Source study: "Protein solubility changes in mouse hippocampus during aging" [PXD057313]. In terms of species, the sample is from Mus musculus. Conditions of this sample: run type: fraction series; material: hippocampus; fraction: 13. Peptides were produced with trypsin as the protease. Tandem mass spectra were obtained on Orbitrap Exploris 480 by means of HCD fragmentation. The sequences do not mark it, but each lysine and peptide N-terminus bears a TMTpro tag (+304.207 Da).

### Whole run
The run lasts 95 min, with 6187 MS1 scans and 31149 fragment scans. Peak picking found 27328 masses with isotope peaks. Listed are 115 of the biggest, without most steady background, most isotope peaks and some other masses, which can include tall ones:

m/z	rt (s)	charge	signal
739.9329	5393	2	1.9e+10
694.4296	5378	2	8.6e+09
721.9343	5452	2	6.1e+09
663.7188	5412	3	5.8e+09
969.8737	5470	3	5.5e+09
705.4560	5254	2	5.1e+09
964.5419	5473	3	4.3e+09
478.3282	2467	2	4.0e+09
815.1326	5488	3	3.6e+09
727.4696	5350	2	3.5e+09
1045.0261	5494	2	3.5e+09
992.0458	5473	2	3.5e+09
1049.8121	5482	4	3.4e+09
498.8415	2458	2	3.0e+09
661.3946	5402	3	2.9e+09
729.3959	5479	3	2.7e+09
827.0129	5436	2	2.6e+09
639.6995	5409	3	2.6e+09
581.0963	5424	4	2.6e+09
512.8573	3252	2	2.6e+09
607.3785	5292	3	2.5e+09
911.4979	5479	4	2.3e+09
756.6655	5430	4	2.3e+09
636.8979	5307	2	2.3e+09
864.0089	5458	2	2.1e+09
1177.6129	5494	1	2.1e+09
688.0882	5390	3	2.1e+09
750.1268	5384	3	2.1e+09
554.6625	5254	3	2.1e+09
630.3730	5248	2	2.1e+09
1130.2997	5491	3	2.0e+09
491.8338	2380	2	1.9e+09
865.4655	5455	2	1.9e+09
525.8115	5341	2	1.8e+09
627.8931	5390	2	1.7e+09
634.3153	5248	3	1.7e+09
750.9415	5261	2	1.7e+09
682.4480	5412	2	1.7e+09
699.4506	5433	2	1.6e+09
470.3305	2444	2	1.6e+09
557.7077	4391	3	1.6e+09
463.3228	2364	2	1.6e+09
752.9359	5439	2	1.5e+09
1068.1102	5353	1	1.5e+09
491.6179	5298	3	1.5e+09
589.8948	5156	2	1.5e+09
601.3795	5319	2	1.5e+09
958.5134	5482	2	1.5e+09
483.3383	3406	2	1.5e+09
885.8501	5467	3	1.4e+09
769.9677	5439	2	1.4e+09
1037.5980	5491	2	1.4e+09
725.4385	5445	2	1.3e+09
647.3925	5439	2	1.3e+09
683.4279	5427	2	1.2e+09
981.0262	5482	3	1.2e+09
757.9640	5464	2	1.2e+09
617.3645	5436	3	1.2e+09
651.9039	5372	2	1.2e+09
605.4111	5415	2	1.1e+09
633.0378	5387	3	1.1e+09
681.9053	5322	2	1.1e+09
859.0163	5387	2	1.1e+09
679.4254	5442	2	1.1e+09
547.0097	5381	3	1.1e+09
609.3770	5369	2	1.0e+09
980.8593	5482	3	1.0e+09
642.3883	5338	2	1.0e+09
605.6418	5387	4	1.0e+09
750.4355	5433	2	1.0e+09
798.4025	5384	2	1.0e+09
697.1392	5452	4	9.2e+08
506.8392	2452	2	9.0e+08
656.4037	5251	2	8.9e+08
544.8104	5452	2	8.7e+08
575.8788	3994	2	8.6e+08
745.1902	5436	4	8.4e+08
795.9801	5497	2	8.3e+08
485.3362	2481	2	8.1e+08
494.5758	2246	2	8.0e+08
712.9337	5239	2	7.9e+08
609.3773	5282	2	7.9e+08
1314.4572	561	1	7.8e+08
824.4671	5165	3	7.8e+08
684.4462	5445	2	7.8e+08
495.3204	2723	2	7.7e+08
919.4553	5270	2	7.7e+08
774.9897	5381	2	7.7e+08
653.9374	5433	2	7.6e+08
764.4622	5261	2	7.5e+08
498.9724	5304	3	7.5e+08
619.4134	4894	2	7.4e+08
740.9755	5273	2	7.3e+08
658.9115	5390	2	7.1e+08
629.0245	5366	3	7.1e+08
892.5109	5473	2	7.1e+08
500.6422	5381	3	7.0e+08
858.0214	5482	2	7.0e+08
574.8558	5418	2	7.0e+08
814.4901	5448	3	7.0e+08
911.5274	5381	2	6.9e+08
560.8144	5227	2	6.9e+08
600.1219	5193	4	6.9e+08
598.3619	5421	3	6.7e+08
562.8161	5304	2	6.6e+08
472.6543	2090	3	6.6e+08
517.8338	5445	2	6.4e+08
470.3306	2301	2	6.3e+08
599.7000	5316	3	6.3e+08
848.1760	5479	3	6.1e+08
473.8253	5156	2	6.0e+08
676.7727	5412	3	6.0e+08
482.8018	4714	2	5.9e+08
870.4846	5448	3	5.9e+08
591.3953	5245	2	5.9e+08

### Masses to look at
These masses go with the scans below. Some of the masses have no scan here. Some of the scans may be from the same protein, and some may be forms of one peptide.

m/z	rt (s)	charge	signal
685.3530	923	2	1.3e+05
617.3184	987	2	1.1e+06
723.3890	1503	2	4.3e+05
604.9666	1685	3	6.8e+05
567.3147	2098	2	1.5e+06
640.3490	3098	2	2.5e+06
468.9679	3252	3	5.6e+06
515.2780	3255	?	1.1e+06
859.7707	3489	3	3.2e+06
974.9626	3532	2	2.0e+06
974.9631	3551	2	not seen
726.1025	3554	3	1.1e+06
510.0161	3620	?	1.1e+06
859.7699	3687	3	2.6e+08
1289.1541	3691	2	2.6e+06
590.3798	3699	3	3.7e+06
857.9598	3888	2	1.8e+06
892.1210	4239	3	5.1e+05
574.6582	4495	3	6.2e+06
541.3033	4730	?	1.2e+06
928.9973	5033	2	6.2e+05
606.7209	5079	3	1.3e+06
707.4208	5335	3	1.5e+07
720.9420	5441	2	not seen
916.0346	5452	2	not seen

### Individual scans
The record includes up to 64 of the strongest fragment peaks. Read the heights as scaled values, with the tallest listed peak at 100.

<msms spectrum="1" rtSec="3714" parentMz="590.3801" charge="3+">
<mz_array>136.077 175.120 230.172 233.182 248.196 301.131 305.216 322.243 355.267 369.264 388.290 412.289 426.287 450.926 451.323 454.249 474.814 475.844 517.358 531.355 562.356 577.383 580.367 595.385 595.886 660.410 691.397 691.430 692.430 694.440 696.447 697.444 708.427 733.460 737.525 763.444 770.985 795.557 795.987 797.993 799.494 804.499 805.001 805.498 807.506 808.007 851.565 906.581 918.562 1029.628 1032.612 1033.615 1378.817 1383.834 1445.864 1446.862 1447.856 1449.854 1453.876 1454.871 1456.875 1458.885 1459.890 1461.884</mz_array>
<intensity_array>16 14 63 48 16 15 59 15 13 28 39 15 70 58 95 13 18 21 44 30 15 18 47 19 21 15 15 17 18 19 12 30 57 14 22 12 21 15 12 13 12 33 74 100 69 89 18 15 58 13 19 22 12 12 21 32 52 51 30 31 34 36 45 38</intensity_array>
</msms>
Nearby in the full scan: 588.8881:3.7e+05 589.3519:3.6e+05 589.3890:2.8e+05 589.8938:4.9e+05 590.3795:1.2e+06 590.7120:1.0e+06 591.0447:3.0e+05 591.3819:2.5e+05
Annotation: 451.323 -> y1; 580.367 -> y2; 708.427 -> y3; 918.562 -> y5; 1032.612 -> y6; 737.525 -> b1; 369.264 -> b1^2+; 851.565 -> b2; 426.287 -> b2^2+; 474.814 -> b3^2+; 531.355 -> b4^2+; 595.385 -> b5^2+; 562.356 -> y2-H2O; 691.397 -> y3-NH3; 305.216 -> intact tag; 595.886 -> b5^2+ 13C; 1033.615 -> y6 13C
Shortlist: {"KNPIQEK": 0.99}

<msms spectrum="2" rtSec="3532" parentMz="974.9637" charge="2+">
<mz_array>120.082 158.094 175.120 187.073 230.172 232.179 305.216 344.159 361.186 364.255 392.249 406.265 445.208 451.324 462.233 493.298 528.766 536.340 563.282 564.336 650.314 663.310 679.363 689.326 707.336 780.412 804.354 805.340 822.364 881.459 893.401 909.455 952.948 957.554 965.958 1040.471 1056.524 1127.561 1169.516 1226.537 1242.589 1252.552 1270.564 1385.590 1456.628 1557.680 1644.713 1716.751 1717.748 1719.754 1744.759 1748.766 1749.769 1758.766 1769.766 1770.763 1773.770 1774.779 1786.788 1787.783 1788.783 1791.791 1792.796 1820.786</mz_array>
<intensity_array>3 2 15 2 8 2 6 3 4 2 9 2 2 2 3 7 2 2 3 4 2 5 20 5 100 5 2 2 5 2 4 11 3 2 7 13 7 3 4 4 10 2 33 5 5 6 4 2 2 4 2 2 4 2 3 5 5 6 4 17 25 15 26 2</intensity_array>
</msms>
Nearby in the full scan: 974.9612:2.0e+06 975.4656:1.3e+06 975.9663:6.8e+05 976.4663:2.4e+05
Annotation: 175.120 -> y1; 361.186 -> y3; 462.233 -> y4; 563.282 -> y5; 650.314 -> y6; 707.336 -> y7; 822.364 -> y8; 893.401 -> y9; 1040.471 -> y10; 1169.516 -> y11; 1270.564 -> y12; 1385.590 -> y13; 1456.628 -> y14; 1557.680 -> y15; 392.249 -> b1; 493.298 -> b2; 564.336 -> b3; 679.363 -> b4; 780.412 -> b5; 909.455 -> b6; 1056.524 -> b7; 1127.561 -> b8; 1242.589 -> b9; 158.094 -> y1-NH3; 344.159 -> y3-NH3; 445.208 -> y4-NH3; 689.326 -> y7-H2O; 804.354 -> y8-H2O; 805.340 -> y8-NH3; 1252.552 -> y12-H2O; 364.255 -> a1; 536.340 -> a3; 881.459 -> a6; 965.958 -> parent-H2O^2+; 187.073 -> int. AD; 120.082 -> immonium F; 305.216 -> intact tag
Shortlist: {"STADTEFADGSTTGER": 0.99}

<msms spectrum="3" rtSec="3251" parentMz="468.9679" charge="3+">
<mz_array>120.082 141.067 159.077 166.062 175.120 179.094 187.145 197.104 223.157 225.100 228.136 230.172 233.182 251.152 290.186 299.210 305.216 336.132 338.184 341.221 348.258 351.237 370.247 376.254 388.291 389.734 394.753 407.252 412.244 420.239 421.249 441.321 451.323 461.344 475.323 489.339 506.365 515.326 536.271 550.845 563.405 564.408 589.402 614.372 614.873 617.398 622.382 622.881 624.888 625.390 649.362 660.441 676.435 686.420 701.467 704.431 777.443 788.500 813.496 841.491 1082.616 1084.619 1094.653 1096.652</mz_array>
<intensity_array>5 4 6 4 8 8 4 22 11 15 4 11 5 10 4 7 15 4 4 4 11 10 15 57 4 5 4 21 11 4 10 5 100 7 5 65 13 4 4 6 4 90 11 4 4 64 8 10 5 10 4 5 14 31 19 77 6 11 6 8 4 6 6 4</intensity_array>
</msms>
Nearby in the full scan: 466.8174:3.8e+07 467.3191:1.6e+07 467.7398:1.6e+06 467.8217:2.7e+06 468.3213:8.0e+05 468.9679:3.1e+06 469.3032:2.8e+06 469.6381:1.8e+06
Annotation: 451.323 -> y1; 564.408 -> y2; 701.467 -> y3; 351.237 -> y3^2+; 788.500 -> y4; 394.753 -> y4^2+; 515.326 -> y6^2+; 376.254 -> b1; 489.339 -> b2; 617.398 -> b3; 704.431 -> b4; 841.491 -> b5; 421.249 -> b5^2+; 686.420 -> b4-H2O; 412.244 -> b5-H2O^2+; 348.258 -> a1; 461.344 -> a2; 589.402 -> a3; 676.435 -> a4; 813.496 -> a5; 197.104 -> int. SH-CO; 223.157 -> int. HL-CO; 225.100 -> int. SH; 251.152 -> int. HL; 338.184 -> int. SHL; 305.216 -> intact tag
Shortlist: {"ALQSHLK": 0.99}

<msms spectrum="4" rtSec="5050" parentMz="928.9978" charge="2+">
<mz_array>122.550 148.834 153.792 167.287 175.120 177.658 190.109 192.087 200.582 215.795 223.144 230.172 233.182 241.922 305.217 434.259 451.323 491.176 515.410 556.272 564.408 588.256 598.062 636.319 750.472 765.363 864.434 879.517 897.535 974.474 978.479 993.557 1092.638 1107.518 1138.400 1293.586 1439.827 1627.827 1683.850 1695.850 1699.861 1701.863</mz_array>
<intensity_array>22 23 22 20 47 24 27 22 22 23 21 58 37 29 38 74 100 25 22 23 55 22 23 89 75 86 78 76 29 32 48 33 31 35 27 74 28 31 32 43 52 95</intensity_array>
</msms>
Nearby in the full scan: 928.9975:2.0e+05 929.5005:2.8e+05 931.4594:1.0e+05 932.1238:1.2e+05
Annotation: 451.323 -> y1; 564.408 -> y2; 750.472 -> y4; 879.517 -> y5; 993.557 -> y6; 1092.638 -> y7; 434.259 -> b1; 636.319 -> b3; 765.363 -> b4; 864.434 -> b5; 978.479 -> b6; 1107.518 -> b7; 1293.586 -> b9; 305.217 -> intact tag
Shortlist: {"ESDEVNEGELK": 0.99}

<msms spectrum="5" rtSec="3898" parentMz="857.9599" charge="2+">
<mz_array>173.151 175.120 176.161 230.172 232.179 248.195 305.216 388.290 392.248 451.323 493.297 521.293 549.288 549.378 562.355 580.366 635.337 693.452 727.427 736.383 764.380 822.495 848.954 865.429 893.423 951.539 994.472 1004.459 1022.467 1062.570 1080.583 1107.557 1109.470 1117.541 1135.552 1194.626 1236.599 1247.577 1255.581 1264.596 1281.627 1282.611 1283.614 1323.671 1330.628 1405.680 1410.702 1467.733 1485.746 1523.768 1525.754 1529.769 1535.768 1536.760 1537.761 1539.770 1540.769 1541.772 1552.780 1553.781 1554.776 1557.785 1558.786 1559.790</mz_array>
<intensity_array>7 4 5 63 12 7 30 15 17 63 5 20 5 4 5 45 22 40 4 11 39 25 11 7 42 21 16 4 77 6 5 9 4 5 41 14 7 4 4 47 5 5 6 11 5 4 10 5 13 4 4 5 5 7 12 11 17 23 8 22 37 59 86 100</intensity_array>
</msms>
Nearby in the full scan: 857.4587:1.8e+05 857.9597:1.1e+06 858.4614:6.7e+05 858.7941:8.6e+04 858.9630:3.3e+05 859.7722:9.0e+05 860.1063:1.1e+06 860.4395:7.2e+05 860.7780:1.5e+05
Annotation: 451.323 -> y1; 580.366 -> y2; 693.452 -> y3; 822.495 -> y4; 951.539 -> y5; 1080.583 -> y6; 1194.626 -> y7; 1323.671 -> y8; 392.248 -> b1; 521.293 -> b2; 635.337 -> b3; 764.380 -> b4; 893.423 -> b5; 1022.467 -> b6; 1135.552 -> b7; 1264.596 -> b8; 562.355 -> y2-H2O; 1062.570 -> y6-H2O; 1004.459 -> b6-H2O; 1117.541 -> b7-H2O; 1247.577 -> b8-NH3; 493.297 -> a2; 736.383 -> a4; 865.429 -> a5; 994.472 -> a6; 1107.557 -> a7; 1236.599 -> a8; 848.954 -> parent-H2O^2+; 305.216 -> intact tag
Shortlist: {"SENEEELEK": 0.99}

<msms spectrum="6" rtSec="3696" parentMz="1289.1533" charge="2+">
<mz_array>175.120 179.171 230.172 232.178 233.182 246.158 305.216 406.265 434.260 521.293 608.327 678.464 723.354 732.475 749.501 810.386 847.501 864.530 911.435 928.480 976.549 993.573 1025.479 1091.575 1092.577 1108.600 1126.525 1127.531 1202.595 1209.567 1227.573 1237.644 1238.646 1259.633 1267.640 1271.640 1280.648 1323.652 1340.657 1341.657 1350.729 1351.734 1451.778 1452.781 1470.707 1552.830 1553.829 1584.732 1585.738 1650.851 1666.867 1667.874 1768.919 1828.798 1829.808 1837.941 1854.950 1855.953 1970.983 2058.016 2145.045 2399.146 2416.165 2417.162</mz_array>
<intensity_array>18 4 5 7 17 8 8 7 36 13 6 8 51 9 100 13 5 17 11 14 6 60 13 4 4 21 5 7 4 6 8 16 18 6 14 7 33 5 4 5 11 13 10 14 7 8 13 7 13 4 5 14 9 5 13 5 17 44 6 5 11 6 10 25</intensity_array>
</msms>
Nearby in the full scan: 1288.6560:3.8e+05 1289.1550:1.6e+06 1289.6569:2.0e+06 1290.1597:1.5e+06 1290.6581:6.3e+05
Annotation: 175.120 -> y1; 246.158 -> y2; 678.464 -> y3; 749.501 -> y4; 864.530 -> y5; 993.573 -> y6; 1108.600 -> y7; 1237.644 -> y8; 1350.729 -> y9; 1451.778 -> y10; 1552.830 -> y11; 1666.867 -> y12; 1854.950 -> y14; 434.260 -> b1; 521.293 -> b2; 608.327 -> b3; 723.354 -> b4; 810.386 -> b5; 911.435 -> b6; 1025.479 -> b7; 1126.525 -> b8; 1227.573 -> b9; 1340.657 -> b10; 1584.732 -> b12; 1828.798 -> b14; 732.475 -> y4-NH3; 847.501 -> y5-NH3; 976.549 -> y6-NH3; 1091.575 -> y7-NH3; 1209.567 -> b9-H2O; 406.265 -> a1; 1280.648 -> parent-NH3^2+; 305.216 -> intact tag; 1092.577 -> y7-NH3 13C; 1127.531 -> b8 13C; 1238.646 -> y8 13C; 1341.657 -> b10 13C; 1351.734 -> y9 13C; 1452.781 -> y10 13C; 1553.829 -> y11 13C; 1585.738 -> b12 13C
Shortlist: {"ESSDSTNTTIEDEDAKAR": 0.99}

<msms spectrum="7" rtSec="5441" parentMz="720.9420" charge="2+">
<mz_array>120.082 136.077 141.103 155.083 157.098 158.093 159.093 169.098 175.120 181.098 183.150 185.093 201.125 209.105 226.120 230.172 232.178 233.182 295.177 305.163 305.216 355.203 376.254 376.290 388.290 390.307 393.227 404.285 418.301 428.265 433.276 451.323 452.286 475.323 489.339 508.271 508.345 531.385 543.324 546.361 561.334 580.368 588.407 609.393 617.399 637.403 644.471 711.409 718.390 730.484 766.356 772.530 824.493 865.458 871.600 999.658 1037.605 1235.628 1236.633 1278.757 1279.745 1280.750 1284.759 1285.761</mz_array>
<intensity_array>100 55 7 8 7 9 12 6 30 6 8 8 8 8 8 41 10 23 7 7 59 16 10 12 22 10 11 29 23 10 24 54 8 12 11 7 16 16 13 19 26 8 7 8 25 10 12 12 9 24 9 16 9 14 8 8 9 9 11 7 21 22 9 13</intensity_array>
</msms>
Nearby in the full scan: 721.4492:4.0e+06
Annotation: 451.323 -> y1; 580.368 -> y2; 711.409 -> y3; 824.493 -> y4; 1037.605 -> y7; 404.285 -> b1; 475.323 -> b2; 546.361 -> b3; 617.399 -> b4; 730.484 -> b5; 376.290 -> a1; 305.216 -> intact tag
Shortlist: {"VAAALMEK": 0.90}

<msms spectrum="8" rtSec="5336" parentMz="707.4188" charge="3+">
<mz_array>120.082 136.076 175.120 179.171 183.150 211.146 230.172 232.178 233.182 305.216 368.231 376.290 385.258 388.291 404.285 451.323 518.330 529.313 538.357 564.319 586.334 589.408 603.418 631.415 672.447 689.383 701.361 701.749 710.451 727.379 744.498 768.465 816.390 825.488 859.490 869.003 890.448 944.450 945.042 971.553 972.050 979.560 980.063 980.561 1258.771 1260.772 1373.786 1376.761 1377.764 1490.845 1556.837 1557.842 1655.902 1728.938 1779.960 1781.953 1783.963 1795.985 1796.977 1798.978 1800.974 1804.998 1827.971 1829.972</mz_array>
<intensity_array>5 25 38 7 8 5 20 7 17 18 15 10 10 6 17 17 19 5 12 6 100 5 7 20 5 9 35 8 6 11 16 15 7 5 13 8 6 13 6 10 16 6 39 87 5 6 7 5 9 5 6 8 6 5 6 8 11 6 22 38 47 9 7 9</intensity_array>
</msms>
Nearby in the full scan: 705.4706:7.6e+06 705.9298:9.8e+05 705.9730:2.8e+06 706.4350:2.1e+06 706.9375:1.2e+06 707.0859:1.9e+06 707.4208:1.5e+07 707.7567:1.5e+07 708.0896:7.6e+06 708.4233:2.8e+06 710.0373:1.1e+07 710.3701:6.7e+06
Annotation: 175.120 -> y1; 385.258 -> y3; 529.313 -> y5; 586.334 -> y6; 701.361 -> y7; 816.390 -> y8; 944.450 -> y9; 1376.761 -> y10; 404.285 -> b1; 518.330 -> b2; 631.415 -> b3; 744.498 -> b4; 710.451 -> b7^2+; 368.231 -> y3-NH3; 859.490 -> b11-H2O^2+; 376.290 -> a1; 603.418 -> a3; 701.749 -> parent-NH3^3+; 305.216 -> intact tag; 1377.764 -> y10 13C
Shortlist: {"VNLIKQDDGGSPIR": 0.99}

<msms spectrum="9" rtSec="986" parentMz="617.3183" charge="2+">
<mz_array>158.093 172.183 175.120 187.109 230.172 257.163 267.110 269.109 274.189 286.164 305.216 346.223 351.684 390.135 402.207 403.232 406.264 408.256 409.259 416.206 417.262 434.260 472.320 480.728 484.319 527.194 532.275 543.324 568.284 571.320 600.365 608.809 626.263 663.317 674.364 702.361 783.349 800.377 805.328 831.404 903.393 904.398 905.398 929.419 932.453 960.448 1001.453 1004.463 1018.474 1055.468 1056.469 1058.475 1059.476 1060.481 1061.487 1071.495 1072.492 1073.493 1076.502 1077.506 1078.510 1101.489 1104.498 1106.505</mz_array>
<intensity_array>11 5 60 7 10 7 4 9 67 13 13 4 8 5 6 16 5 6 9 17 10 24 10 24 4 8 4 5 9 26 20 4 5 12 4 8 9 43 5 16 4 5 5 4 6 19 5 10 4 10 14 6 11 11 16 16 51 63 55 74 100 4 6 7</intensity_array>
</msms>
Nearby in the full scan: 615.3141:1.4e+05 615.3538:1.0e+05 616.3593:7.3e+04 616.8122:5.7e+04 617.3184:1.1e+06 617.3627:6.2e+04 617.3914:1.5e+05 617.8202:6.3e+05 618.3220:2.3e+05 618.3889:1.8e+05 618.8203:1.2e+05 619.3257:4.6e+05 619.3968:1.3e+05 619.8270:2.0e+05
Annotation: 175.120 -> y1; 274.189 -> y2; 403.232 -> y3; 532.275 -> y4; 663.317 -> y5; 800.377 -> y6; 434.260 -> b1; 571.320 -> b2; 702.361 -> b3; 831.404 -> b4; 416.206 -> b4^2+; 960.448 -> b5; 480.728 -> b5^2+; 158.093 -> y1-NH3; 257.163 -> y2-NH3; 783.349 -> y6-NH3; 406.264 -> a1; 543.324 -> a2; 674.364 -> a3; 932.453 -> a5; 608.809 -> parent-NH3^2+; 390.135 -> int. MEE; 527.194 -> int. HMEE; 305.216 -> intact tag
Shortlist: {"EHMEEVR": 0.99}

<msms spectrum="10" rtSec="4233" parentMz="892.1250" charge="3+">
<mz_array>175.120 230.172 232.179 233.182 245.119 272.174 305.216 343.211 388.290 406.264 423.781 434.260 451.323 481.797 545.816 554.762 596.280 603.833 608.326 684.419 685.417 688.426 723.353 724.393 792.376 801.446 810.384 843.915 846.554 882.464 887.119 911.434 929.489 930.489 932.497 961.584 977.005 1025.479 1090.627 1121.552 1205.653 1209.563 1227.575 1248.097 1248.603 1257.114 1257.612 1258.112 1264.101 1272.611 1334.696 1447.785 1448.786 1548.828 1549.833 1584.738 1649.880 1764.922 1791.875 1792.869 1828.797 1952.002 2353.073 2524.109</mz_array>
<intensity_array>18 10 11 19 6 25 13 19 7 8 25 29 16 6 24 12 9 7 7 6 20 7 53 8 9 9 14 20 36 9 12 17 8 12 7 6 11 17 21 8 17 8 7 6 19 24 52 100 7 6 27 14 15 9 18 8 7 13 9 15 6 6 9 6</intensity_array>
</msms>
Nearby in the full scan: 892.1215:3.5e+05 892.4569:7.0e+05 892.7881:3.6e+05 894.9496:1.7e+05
Annotation: 175.120 -> y1; 272.174 -> y2; 343.211 -> y3; 846.554 -> y5; 423.781 -> y5^2+; 961.584 -> y6; 1090.627 -> y7; 545.816 -> y7^2+; 1205.653 -> y8; 1334.696 -> y9; 1447.785 -> y10; 724.393 -> y10^2+; 1548.828 -> y11; 1649.880 -> y12; 882.464 -> y13^2+; 1952.002 -> y15; 434.260 -> b1; 608.326 -> b3; 723.353 -> b4; 810.384 -> b5; 911.434 -> b6; 1025.479 -> b7; 1227.575 -> b9; 1584.738 -> b12; 1828.797 -> b14; 792.376 -> b5-H2O; 1209.563 -> b9-H2O; 406.264 -> a1; 305.216 -> intact tag; 1448.786 -> y10 13C
Shortlist: {"ESSDSTNTTIEDEDAKAPR": 0.99}

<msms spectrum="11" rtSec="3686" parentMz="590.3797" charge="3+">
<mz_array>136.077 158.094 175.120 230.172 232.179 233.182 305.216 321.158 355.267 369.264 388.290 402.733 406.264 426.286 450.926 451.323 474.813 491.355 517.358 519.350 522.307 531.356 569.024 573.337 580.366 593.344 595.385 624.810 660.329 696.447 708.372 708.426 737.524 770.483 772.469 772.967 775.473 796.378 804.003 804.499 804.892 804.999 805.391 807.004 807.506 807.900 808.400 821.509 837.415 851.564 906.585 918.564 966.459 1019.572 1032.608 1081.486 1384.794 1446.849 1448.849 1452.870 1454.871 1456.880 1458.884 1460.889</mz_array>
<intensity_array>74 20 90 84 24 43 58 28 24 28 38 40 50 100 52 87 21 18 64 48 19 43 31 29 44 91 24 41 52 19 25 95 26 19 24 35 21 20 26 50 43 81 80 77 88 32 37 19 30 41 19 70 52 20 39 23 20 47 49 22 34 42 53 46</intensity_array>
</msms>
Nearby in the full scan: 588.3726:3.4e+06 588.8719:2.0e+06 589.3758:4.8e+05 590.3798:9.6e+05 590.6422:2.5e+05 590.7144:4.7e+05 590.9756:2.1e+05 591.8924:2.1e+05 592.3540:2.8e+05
The same precursor as scan 1 and at about the same time. Shared peaks include scan 1's b3^2+, b4^2+, b5^2+, y1, y2, y3, y5 and y6.
Annotation: 451.323 -> y1; 580.366 -> y2; 708.426 -> y3; 821.509 -> y4; 918.564 -> y5; 1032.608 -> y6; 737.524 -> b1; 369.264 -> b1^2+; 851.564 -> b2; 426.286 -> b2^2+; 474.813 -> b3^2+; 531.356 -> b4^2+; 595.385 -> b5^2+; 305.216 -> intact tag
Shortlist: {"KNPIQEK": 0.99}

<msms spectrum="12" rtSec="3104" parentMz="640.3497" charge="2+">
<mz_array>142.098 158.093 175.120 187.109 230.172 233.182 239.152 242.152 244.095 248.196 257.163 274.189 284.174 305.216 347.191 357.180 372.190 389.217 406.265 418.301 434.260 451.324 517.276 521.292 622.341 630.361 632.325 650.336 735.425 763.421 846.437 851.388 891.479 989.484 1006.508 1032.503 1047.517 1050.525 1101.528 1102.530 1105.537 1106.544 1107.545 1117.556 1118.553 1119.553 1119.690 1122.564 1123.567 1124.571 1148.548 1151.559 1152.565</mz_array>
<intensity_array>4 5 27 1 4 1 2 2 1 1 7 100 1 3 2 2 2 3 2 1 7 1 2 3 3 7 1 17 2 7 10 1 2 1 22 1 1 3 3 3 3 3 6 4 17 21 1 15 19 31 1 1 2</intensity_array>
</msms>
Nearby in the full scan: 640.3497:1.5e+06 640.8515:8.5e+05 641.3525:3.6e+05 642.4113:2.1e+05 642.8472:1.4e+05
Annotation: 175.120 -> y1; 274.189 -> y2; 389.217 -> y3; 517.276 -> y4; 630.361 -> y5; 846.437 -> y7; 434.260 -> b1; 521.292 -> b2; 650.336 -> b3; 763.421 -> b4; 891.479 -> b5; 1006.508 -> b6; 158.093 -> y1-NH3; 257.163 -> y2-NH3; 372.190 -> y3-NH3; 632.325 -> b3-H2O; 989.484 -> b6-NH3; 406.265 -> a1; 622.341 -> a3; 735.425 -> a4; 242.152 -> int. LQ; 244.095 -> int. QD; 357.180 -> int. LQD; 305.216 -> intact tag
Shortlist: {"ESELQDVR": 0.99}

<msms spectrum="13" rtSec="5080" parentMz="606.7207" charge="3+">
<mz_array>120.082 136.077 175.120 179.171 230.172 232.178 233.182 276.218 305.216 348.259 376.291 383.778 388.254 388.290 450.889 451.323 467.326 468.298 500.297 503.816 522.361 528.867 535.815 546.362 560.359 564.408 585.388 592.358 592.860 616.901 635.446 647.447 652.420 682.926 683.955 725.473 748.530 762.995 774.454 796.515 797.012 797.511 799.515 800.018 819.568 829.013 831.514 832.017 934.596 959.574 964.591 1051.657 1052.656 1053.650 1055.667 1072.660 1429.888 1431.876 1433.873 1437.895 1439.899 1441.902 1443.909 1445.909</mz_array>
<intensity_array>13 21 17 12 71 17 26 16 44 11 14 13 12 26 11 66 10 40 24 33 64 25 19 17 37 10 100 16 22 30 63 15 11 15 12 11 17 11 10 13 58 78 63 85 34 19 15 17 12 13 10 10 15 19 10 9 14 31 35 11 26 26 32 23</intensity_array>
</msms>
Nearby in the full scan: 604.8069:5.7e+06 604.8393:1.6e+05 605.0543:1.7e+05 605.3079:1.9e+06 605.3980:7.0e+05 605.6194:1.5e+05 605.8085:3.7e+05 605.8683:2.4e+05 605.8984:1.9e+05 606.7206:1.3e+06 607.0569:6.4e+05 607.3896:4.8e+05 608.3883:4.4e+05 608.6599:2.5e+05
Annotation: 451.323 -> y1; 522.361 -> y2; 635.446 -> y3; 748.530 -> y4; 819.568 -> y5; 934.596 -> y6; 683.955 -> y7^2+; 500.297 -> b3^2+; 535.815 -> b4^2+; 592.358 -> b5^2+; 585.388 -> parent-CH4SO^3+; 305.216 -> intact tag; 592.860 -> b5^2+ 13C
Shortlist: {"M[Oxidation]KDAIIAK": 0.99}

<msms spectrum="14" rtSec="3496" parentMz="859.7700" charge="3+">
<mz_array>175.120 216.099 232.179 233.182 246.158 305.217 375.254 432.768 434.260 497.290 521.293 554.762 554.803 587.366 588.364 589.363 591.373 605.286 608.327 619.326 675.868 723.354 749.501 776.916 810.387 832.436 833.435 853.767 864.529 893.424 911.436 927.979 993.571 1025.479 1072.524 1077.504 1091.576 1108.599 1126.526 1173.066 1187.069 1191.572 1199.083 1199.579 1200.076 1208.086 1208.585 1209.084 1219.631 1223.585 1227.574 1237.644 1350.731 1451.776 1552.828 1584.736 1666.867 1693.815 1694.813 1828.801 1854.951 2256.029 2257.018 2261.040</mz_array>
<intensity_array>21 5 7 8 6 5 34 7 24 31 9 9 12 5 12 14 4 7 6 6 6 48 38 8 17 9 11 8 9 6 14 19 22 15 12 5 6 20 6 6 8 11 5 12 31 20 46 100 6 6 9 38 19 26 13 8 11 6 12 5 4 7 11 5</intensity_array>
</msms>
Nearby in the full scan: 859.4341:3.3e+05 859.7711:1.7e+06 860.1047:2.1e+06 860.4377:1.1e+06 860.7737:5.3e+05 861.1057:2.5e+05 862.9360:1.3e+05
The same neutral mass as scan 6, in a different charge state, but 3 min earlier. The peaks in common include that scan's y6, y7, y8, y9, y10, y11, y12 and y14.
Annotation: 175.120 -> y1; 246.158 -> y2; 749.501 -> y4; 375.254 -> y4^2+; 864.529 -> y5; 432.768 -> y5^2+; 993.571 -> y6; 497.290 -> y6^2+; 1108.599 -> y7; 554.803 -> y7^2+; 1237.644 -> y8; 619.326 -> y8^2+; 1350.731 -> y9; 675.868 -> y9^2+; 1451.776 -> y10; 1552.828 -> y11; 776.916 -> y11^2+; 1666.867 -> y12; 1854.951 -> y14; 927.979 -> y14^2+; 1072.524 -> y17^2+; 434.260 -> b1; 521.293 -> b2; 608.327 -> b3; 723.354 -> b4; 810.387 -> b5; 911.436 -> b6; 1025.479 -> b7; 1126.526 -> b8; 1227.574 -> b9; 1584.736 -> b12; 1828.801 -> b14; 1091.576 -> y7-NH3; 1219.631 -> y8-H2O; 893.424 -> b6-H2O; 1199.579 -> a9; 853.767 -> parent-H2O^3+; 216.099 -> int. TN; 305.217 -> intact tag
Shortlist: {"ESSDSTNTTIEDEDAKAR": 0.99}

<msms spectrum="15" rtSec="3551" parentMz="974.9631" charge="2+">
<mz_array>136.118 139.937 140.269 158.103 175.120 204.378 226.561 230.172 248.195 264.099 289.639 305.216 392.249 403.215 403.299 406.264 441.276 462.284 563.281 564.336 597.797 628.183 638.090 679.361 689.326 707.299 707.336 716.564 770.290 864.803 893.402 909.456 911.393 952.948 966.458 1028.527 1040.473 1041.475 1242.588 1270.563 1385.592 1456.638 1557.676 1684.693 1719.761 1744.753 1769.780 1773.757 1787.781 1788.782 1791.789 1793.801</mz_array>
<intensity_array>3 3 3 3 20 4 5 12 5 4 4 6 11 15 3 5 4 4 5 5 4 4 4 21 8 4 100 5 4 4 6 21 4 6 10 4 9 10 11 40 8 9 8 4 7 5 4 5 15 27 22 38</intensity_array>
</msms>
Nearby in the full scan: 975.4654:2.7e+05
The same precursor as scan 2 and at about the same time. The peaks in common include scan 2's y5, y7, y9, y10, y12, y13, y14 and y15.
Annotation: 175.120 -> y1; 563.281 -> y5; 707.336 -> y7; 893.402 -> y9; 1040.473 -> y10; 1270.563 -> y12; 1385.592 -> y13; 1456.638 -> y14; 1557.676 -> y15; 392.249 -> b1; 564.336 -> b3; 679.361 -> b4; 909.456 -> b6; 1242.588 -> b9; 689.326 -> y7-H2O; 966.458 -> parent-NH3^2+; 305.216 -> intact tag; 1041.475 -> y10 13C
Shortlist: {"STADTEFADGSTTGER": 0.99}

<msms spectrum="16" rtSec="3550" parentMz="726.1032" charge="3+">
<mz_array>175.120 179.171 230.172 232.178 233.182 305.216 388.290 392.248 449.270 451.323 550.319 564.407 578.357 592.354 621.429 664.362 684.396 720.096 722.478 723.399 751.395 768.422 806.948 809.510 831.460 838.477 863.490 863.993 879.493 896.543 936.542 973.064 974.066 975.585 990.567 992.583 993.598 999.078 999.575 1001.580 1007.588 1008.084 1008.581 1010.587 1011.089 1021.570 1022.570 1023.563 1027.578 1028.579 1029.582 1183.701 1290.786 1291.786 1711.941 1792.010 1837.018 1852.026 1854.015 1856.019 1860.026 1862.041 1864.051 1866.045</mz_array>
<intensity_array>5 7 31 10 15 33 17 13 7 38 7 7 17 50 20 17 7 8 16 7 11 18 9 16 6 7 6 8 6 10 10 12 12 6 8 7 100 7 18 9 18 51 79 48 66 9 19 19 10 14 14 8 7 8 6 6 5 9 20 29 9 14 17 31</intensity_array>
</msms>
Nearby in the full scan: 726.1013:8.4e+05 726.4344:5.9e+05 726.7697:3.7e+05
Annotation: 451.323 -> y1; 564.407 -> y2; 621.429 -> y3; 722.478 -> y4; 809.510 -> y5; 896.543 -> y6; 993.598 -> y7; 392.248 -> b1; 449.270 -> b2; 550.319 -> b3; 664.362 -> b4; 751.395 -> b5; 1183.701 -> b6; 592.354 -> b6^2+; 684.396 -> b8^2+; 806.948 -> b11^2+; 863.490 -> b12^2+; 975.585 -> y7-H2O; 723.399 -> a5; 720.096 -> parent-H2O^3+; 305.216 -> intact tag; 863.993 -> b12^2+ 13C
Shortlist: {"SGTNSKPSSTGLK": 0.99}

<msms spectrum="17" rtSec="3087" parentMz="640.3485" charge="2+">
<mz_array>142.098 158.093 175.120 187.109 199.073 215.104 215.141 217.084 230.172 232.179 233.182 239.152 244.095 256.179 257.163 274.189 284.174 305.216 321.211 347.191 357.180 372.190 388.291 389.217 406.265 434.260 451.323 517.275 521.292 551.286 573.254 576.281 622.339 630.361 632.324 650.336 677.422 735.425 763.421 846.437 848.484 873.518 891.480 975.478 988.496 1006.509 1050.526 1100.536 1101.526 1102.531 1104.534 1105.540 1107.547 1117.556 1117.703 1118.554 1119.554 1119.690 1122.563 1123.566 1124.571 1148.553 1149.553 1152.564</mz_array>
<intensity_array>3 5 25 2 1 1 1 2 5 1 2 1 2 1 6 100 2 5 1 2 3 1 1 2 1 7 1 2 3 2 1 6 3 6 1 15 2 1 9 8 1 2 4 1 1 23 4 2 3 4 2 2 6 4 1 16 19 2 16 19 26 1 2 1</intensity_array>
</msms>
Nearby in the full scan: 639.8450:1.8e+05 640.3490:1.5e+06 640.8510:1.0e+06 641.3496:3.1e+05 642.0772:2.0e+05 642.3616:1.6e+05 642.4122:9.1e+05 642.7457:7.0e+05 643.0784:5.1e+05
Same precursor as scan 12 and at about the same time. Shared peaks include that scan's b5, b6, y1, y2, y3, y4, y5 and y7.
Annotation: 175.120 -> y1; 274.189 -> y2; 389.217 -> y3; 517.275 -> y4; 630.361 -> y5; 846.437 -> y7; 434.260 -> b1; 521.292 -> b2; 650.336 -> b3; 763.421 -> b4; 891.480 -> b5; 1006.509 -> b6; 158.093 -> y1-NH3; 256.179 -> y2-H2O; 257.163 -> y2-NH3; 372.190 -> y3-NH3; 632.324 -> b3-H2O; 988.496 -> b6-H2O; 406.265 -> a1; 622.339 -> a3; 735.425 -> a4; 187.109 -> int. DV-CO; 199.073 -> int. SE-H2O; 215.104 -> int. DV; 217.084 -> int. SE; 244.095 -> int. QD; 357.180 -> int. LQD; 305.216 -> intact tag
Shortlist: {"ESELQDVR": 0.99}

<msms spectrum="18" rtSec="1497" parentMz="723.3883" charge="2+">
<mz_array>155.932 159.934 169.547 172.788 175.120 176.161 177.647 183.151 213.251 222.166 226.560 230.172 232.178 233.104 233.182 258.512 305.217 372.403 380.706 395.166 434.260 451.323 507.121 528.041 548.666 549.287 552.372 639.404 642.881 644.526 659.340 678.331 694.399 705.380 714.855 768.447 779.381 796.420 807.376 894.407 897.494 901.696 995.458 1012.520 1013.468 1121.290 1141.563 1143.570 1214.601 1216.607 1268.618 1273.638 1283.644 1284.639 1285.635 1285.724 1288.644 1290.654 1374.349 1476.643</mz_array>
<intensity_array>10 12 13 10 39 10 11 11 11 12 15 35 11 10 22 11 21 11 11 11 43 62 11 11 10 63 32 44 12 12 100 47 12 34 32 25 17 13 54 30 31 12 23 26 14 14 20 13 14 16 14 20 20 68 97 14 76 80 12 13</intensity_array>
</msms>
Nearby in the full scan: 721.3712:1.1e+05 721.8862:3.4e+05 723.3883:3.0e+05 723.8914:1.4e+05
Annotation: 451.323 -> y1; 552.372 -> y2; 639.404 -> y3; 768.447 -> y4; 897.494 -> y5; 1012.520 -> y6; 434.260 -> b1; 549.287 -> b2; 678.331 -> b3; 807.376 -> b4; 894.407 -> b5; 995.458 -> b6; 779.381 -> a4; 305.217 -> intact tag
Shortlist: {"EDEESTK": 0.99}

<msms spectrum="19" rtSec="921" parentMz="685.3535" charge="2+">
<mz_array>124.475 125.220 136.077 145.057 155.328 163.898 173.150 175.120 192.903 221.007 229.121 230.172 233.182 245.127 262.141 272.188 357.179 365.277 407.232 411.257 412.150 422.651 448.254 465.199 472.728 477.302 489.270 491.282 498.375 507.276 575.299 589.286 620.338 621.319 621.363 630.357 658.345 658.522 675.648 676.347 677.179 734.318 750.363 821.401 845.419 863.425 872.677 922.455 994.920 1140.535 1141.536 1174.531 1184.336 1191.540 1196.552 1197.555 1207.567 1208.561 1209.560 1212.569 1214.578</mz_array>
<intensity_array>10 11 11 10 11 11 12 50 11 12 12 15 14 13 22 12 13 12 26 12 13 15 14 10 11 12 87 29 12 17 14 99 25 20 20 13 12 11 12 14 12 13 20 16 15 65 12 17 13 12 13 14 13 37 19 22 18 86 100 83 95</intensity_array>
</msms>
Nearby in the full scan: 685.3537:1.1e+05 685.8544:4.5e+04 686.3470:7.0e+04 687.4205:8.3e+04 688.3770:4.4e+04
Annotation: 175.120 -> y1; 448.254 -> y4; 620.338 -> y6; 863.425 -> y8; 507.276 -> b2; 621.319 -> b3; 750.363 -> b4; 821.401 -> b5; 922.455 -> b6; 245.127 -> y2-NH3; 845.419 -> y8-H2O; 489.270 -> b2-H2O; 676.347 -> parent-H2O^2+
Shortlist: {"SDNEATVSSR": 0.98}

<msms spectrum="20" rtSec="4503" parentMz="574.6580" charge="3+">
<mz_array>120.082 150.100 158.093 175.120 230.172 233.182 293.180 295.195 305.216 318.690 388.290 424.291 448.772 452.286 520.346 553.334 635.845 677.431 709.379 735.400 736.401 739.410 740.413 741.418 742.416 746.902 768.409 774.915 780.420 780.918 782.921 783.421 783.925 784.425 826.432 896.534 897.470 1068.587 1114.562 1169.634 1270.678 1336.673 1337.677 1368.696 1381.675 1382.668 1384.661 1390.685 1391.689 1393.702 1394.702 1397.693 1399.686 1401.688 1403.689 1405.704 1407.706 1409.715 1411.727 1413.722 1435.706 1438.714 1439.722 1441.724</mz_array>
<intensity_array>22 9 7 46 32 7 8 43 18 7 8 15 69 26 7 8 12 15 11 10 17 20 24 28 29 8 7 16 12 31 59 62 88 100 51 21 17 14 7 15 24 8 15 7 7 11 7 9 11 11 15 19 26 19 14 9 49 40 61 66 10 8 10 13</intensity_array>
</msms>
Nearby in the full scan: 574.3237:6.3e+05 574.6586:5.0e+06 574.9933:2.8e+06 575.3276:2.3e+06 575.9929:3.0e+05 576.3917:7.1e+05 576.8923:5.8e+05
Annotation: 175.120 -> y1; 896.534 -> y5; 448.772 -> y5^2+; 1068.587 -> y7; 1169.634 -> y8; 1270.678 -> y9; 635.845 -> y9^2+; 452.286 -> b1; 553.334 -> b2; 826.432 -> b5; 897.470 -> b6; 158.093 -> y1-NH3; 677.431 -> y3-NH3; 424.291 -> a1; 120.082 -> immonium F; 305.216 -> intact tag
Shortlist: {"FTTGDAMSKR": 0.99}

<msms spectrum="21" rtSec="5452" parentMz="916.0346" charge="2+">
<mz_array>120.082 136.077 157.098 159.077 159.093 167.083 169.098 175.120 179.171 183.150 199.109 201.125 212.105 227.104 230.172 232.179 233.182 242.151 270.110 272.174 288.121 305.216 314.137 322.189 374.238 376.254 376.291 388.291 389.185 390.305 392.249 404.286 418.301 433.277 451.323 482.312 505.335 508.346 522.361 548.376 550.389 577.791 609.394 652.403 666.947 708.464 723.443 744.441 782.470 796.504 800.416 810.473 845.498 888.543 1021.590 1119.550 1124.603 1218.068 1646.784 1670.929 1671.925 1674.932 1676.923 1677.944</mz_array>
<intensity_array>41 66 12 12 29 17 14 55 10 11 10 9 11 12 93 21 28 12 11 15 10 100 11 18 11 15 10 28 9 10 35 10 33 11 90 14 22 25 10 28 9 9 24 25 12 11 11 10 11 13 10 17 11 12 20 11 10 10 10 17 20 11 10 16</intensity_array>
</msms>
Annotation: 451.323 -> y1; 508.346 -> y2; 609.394 -> y3; 708.464 -> y4; 1021.590 -> y7; 392.249 -> b1; 505.335 -> b2; 652.403 -> b3; 723.443 -> b4; 810.473 -> b5; 314.137 -> int. SPE; 120.082 -> immonium F; 305.216 -> intact tag
Shortlist: {"SIFASPESVTGK": 0.98}

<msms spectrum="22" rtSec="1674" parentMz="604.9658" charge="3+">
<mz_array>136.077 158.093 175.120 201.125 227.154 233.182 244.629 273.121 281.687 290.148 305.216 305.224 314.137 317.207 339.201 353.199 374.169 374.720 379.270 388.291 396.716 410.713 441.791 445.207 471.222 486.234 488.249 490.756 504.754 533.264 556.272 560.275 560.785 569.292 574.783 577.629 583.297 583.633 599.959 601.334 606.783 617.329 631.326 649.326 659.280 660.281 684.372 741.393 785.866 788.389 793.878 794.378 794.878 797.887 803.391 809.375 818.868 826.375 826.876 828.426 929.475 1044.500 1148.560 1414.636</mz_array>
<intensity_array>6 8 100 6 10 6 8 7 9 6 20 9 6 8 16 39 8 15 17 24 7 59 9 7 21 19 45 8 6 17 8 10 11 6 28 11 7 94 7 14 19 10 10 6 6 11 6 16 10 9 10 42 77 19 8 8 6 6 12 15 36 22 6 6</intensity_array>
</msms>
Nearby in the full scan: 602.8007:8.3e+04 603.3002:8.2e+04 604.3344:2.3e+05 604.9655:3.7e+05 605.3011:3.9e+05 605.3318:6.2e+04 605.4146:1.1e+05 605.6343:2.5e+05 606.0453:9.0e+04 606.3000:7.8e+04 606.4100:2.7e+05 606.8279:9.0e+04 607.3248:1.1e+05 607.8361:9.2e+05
Annotation: 175.120 -> y1; 290.148 -> y2; 488.249 -> y4; 244.629 -> y4^2+; 601.334 -> y5; 353.199 -> b3^2+; 410.713 -> b4^2+; 504.754 -> b6^2+; 533.264 -> b7^2+; 606.783 -> b8^2+; 158.093 -> y1-NH3; 273.121 -> y2-NH3; 374.169 -> y3-NH3; 471.222 -> y4-NH3; 684.372 -> y6-CH4SO; 741.393 -> y7-CH4SO; 828.426 -> y8-CH4SO; 929.475 -> y9-CH4SO; 1044.500 -> y10-CH4SO; 803.391 -> b4-NH3; 1148.560 -> b8-CH4SO; 583.633 -> parent-CH4SO^3+; 314.137 -> int. PTD; 305.216 -> intact tag
Shortlist: {"REDDTSGM[Oxidation]LPTDR": 0.99}

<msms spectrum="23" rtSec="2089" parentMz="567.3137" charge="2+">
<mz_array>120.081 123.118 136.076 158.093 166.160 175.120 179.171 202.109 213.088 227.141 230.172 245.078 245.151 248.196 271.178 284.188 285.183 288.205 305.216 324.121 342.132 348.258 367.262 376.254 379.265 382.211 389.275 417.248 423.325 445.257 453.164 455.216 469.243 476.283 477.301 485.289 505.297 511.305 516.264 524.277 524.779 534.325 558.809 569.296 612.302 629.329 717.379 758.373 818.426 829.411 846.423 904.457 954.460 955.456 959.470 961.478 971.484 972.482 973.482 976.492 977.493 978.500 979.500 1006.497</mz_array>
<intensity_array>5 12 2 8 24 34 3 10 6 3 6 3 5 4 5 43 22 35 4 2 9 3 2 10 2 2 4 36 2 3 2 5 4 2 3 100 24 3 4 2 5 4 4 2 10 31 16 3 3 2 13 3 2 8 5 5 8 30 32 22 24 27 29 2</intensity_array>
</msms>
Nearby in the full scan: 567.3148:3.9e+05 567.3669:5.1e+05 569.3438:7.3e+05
Annotation: 175.120 -> y1; 288.205 -> y2; 417.248 -> y3; 629.329 -> y5; 758.373 -> y6; 376.254 -> b1; 505.297 -> b2; 717.379 -> b4; 846.423 -> b5; 158.093 -> y1-NH3; 271.178 -> y2-NH3; 612.302 -> y5-NH3; 348.258 -> a1; 477.301 -> a2; 818.426 -> a5; 324.121 -> int. EPD-H2O; 342.132 -> int. EPD; 455.216 -> int. PDEL; 305.216 -> intact tag
Shortlist: {"AEPDELR": 0.90}

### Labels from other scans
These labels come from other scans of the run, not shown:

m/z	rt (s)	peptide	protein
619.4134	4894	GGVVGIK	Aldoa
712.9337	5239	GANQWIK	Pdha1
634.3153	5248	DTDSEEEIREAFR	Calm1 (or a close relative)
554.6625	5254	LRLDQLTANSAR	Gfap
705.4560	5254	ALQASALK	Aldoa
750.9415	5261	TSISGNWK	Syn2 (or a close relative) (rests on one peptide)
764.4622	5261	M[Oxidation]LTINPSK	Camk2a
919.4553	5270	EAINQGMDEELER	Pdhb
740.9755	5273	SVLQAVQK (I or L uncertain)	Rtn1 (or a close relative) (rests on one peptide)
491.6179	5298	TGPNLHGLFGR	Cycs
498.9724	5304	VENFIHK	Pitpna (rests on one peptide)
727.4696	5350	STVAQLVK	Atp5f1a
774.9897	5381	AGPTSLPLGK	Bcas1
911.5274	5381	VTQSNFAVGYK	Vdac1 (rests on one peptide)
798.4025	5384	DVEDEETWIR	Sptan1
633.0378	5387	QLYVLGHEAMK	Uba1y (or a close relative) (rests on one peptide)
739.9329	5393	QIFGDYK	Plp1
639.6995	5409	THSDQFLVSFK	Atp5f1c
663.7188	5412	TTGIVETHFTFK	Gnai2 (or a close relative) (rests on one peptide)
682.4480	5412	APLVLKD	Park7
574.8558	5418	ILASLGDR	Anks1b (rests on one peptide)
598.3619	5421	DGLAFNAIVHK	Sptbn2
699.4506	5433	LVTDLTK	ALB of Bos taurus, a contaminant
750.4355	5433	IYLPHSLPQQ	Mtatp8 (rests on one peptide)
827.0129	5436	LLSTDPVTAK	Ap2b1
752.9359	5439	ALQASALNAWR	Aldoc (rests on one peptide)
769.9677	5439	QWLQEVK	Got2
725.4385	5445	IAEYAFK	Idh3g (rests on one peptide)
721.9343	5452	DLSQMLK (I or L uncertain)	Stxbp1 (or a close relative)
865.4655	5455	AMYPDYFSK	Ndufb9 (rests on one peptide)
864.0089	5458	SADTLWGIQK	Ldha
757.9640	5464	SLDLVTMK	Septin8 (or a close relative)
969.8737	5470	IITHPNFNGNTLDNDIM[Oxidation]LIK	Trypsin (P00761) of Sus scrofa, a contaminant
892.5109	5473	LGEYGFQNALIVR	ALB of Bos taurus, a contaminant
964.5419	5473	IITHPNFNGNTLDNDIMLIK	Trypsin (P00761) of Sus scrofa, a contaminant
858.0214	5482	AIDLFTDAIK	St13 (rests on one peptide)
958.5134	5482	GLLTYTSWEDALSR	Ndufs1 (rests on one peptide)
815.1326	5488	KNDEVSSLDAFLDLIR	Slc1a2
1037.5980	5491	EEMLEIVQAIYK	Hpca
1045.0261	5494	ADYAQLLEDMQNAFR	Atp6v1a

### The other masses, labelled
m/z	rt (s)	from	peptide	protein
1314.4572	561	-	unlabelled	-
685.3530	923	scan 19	SDNEATVSSR	Xrn1
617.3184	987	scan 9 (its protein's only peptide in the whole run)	EHMEEVR	Apoe (rests on one peptide)
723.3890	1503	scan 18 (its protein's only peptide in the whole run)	EDEESTK	Trip12 (rests on one peptide)
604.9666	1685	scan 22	REDDTSGM[Oxidation]LPTDR	Lmo7
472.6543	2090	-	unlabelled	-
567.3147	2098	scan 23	AEPDELR	Xrn1 (or a close relative)
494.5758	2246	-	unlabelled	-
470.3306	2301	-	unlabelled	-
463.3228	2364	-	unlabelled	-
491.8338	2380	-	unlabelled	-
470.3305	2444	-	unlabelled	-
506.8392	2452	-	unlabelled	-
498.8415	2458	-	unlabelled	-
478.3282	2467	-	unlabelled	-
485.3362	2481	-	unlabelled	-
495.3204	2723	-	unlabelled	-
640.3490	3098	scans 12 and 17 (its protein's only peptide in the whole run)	ESELQDVR	Gcc2 (rests on one peptide)
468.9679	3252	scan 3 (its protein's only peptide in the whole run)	ALQSHLK	Clasp1 (rests on one peptide)
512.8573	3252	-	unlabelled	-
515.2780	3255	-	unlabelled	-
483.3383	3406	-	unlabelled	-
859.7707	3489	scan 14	ESSDSTNTTIEDEDAKAR	Camk2b
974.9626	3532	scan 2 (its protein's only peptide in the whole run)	STADTEFADGSTTGER	Ythdc2 (rests on one peptide)
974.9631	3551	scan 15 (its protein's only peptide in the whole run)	STADTEFADGSTTGER	Ythdc2 (rests on one peptide)
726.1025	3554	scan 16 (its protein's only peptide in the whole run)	SGTNSKPSSTGLK	Rab13 (rests on one peptide)
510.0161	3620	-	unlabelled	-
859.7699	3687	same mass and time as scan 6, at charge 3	ESSDSTNTTIEDEDAKAR	Camk2b
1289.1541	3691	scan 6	ESSDSTNTTIEDEDAKAR	Camk2b
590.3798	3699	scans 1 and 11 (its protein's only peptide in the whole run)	KNPIQEK	Ascc1 (rests on one peptide)
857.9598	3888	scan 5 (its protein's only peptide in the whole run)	SENEEELEK	Mtx1 (rests on one peptide)
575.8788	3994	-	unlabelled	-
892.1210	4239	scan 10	ESSDSTNTTIEDEDAKAPR	a variant or close relative of Camk2b
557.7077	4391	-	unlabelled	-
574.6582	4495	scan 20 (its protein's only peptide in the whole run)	FTTGDAMSKR	Cotl1 (rests on one peptide)
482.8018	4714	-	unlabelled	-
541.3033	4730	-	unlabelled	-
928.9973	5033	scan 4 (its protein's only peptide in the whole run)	ESDEVNEGELK	Trpc6 (rests on one peptide)
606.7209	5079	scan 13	M[Oxidation]KDAIIAK	Pdcd6ip
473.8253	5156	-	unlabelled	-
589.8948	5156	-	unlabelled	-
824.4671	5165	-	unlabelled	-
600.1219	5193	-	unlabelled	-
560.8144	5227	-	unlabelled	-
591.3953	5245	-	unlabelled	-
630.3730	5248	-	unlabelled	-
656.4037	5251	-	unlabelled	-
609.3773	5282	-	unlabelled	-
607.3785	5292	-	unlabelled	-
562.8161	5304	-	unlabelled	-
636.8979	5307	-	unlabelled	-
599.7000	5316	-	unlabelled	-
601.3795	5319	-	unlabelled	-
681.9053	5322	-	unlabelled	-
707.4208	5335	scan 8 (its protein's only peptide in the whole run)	VNLIKQDDGGSPIR	Ncam1 (rests on one peptide)
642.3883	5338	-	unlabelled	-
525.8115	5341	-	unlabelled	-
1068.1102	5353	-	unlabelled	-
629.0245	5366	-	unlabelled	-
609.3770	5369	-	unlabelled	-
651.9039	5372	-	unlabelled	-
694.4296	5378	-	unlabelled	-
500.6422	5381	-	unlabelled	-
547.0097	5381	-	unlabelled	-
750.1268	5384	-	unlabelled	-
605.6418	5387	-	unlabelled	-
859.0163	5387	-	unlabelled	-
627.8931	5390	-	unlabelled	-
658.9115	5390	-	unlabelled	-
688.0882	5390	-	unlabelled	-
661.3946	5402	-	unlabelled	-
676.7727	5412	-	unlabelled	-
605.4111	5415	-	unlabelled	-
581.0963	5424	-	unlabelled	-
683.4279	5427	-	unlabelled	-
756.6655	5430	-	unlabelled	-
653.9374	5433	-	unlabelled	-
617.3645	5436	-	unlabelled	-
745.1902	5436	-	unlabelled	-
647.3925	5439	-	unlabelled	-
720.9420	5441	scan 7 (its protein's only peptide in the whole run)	VAAALMEK	Dip2a (rests on one peptide)
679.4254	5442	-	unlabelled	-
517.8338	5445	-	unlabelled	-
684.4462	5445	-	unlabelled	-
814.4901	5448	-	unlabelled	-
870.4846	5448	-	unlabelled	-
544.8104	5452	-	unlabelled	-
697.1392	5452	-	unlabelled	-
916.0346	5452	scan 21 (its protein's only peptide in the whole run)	SIFASPESVTGK	Smndc1 (rests on one peptide)
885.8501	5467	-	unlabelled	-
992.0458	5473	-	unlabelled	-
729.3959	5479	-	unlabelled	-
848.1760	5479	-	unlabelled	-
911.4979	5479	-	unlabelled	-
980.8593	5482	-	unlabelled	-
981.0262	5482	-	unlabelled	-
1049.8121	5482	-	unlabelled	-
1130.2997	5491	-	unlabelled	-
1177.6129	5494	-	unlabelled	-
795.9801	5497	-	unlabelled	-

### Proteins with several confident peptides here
- Scans 6, 10 and 14: 2 peptides of Calcium/calmodulin-dependent protein kinase type II subunit beta (Camk2b, P28652) or of its close relatives.
- Scans 19 and 23: 2 peptides of 5'-3' exoribonuclease 1 (Xrn1, P97789). These scans cover residues 696-702 and 1415-1424 of its 1719 residues. 1 of the peptides could also come from a close relative.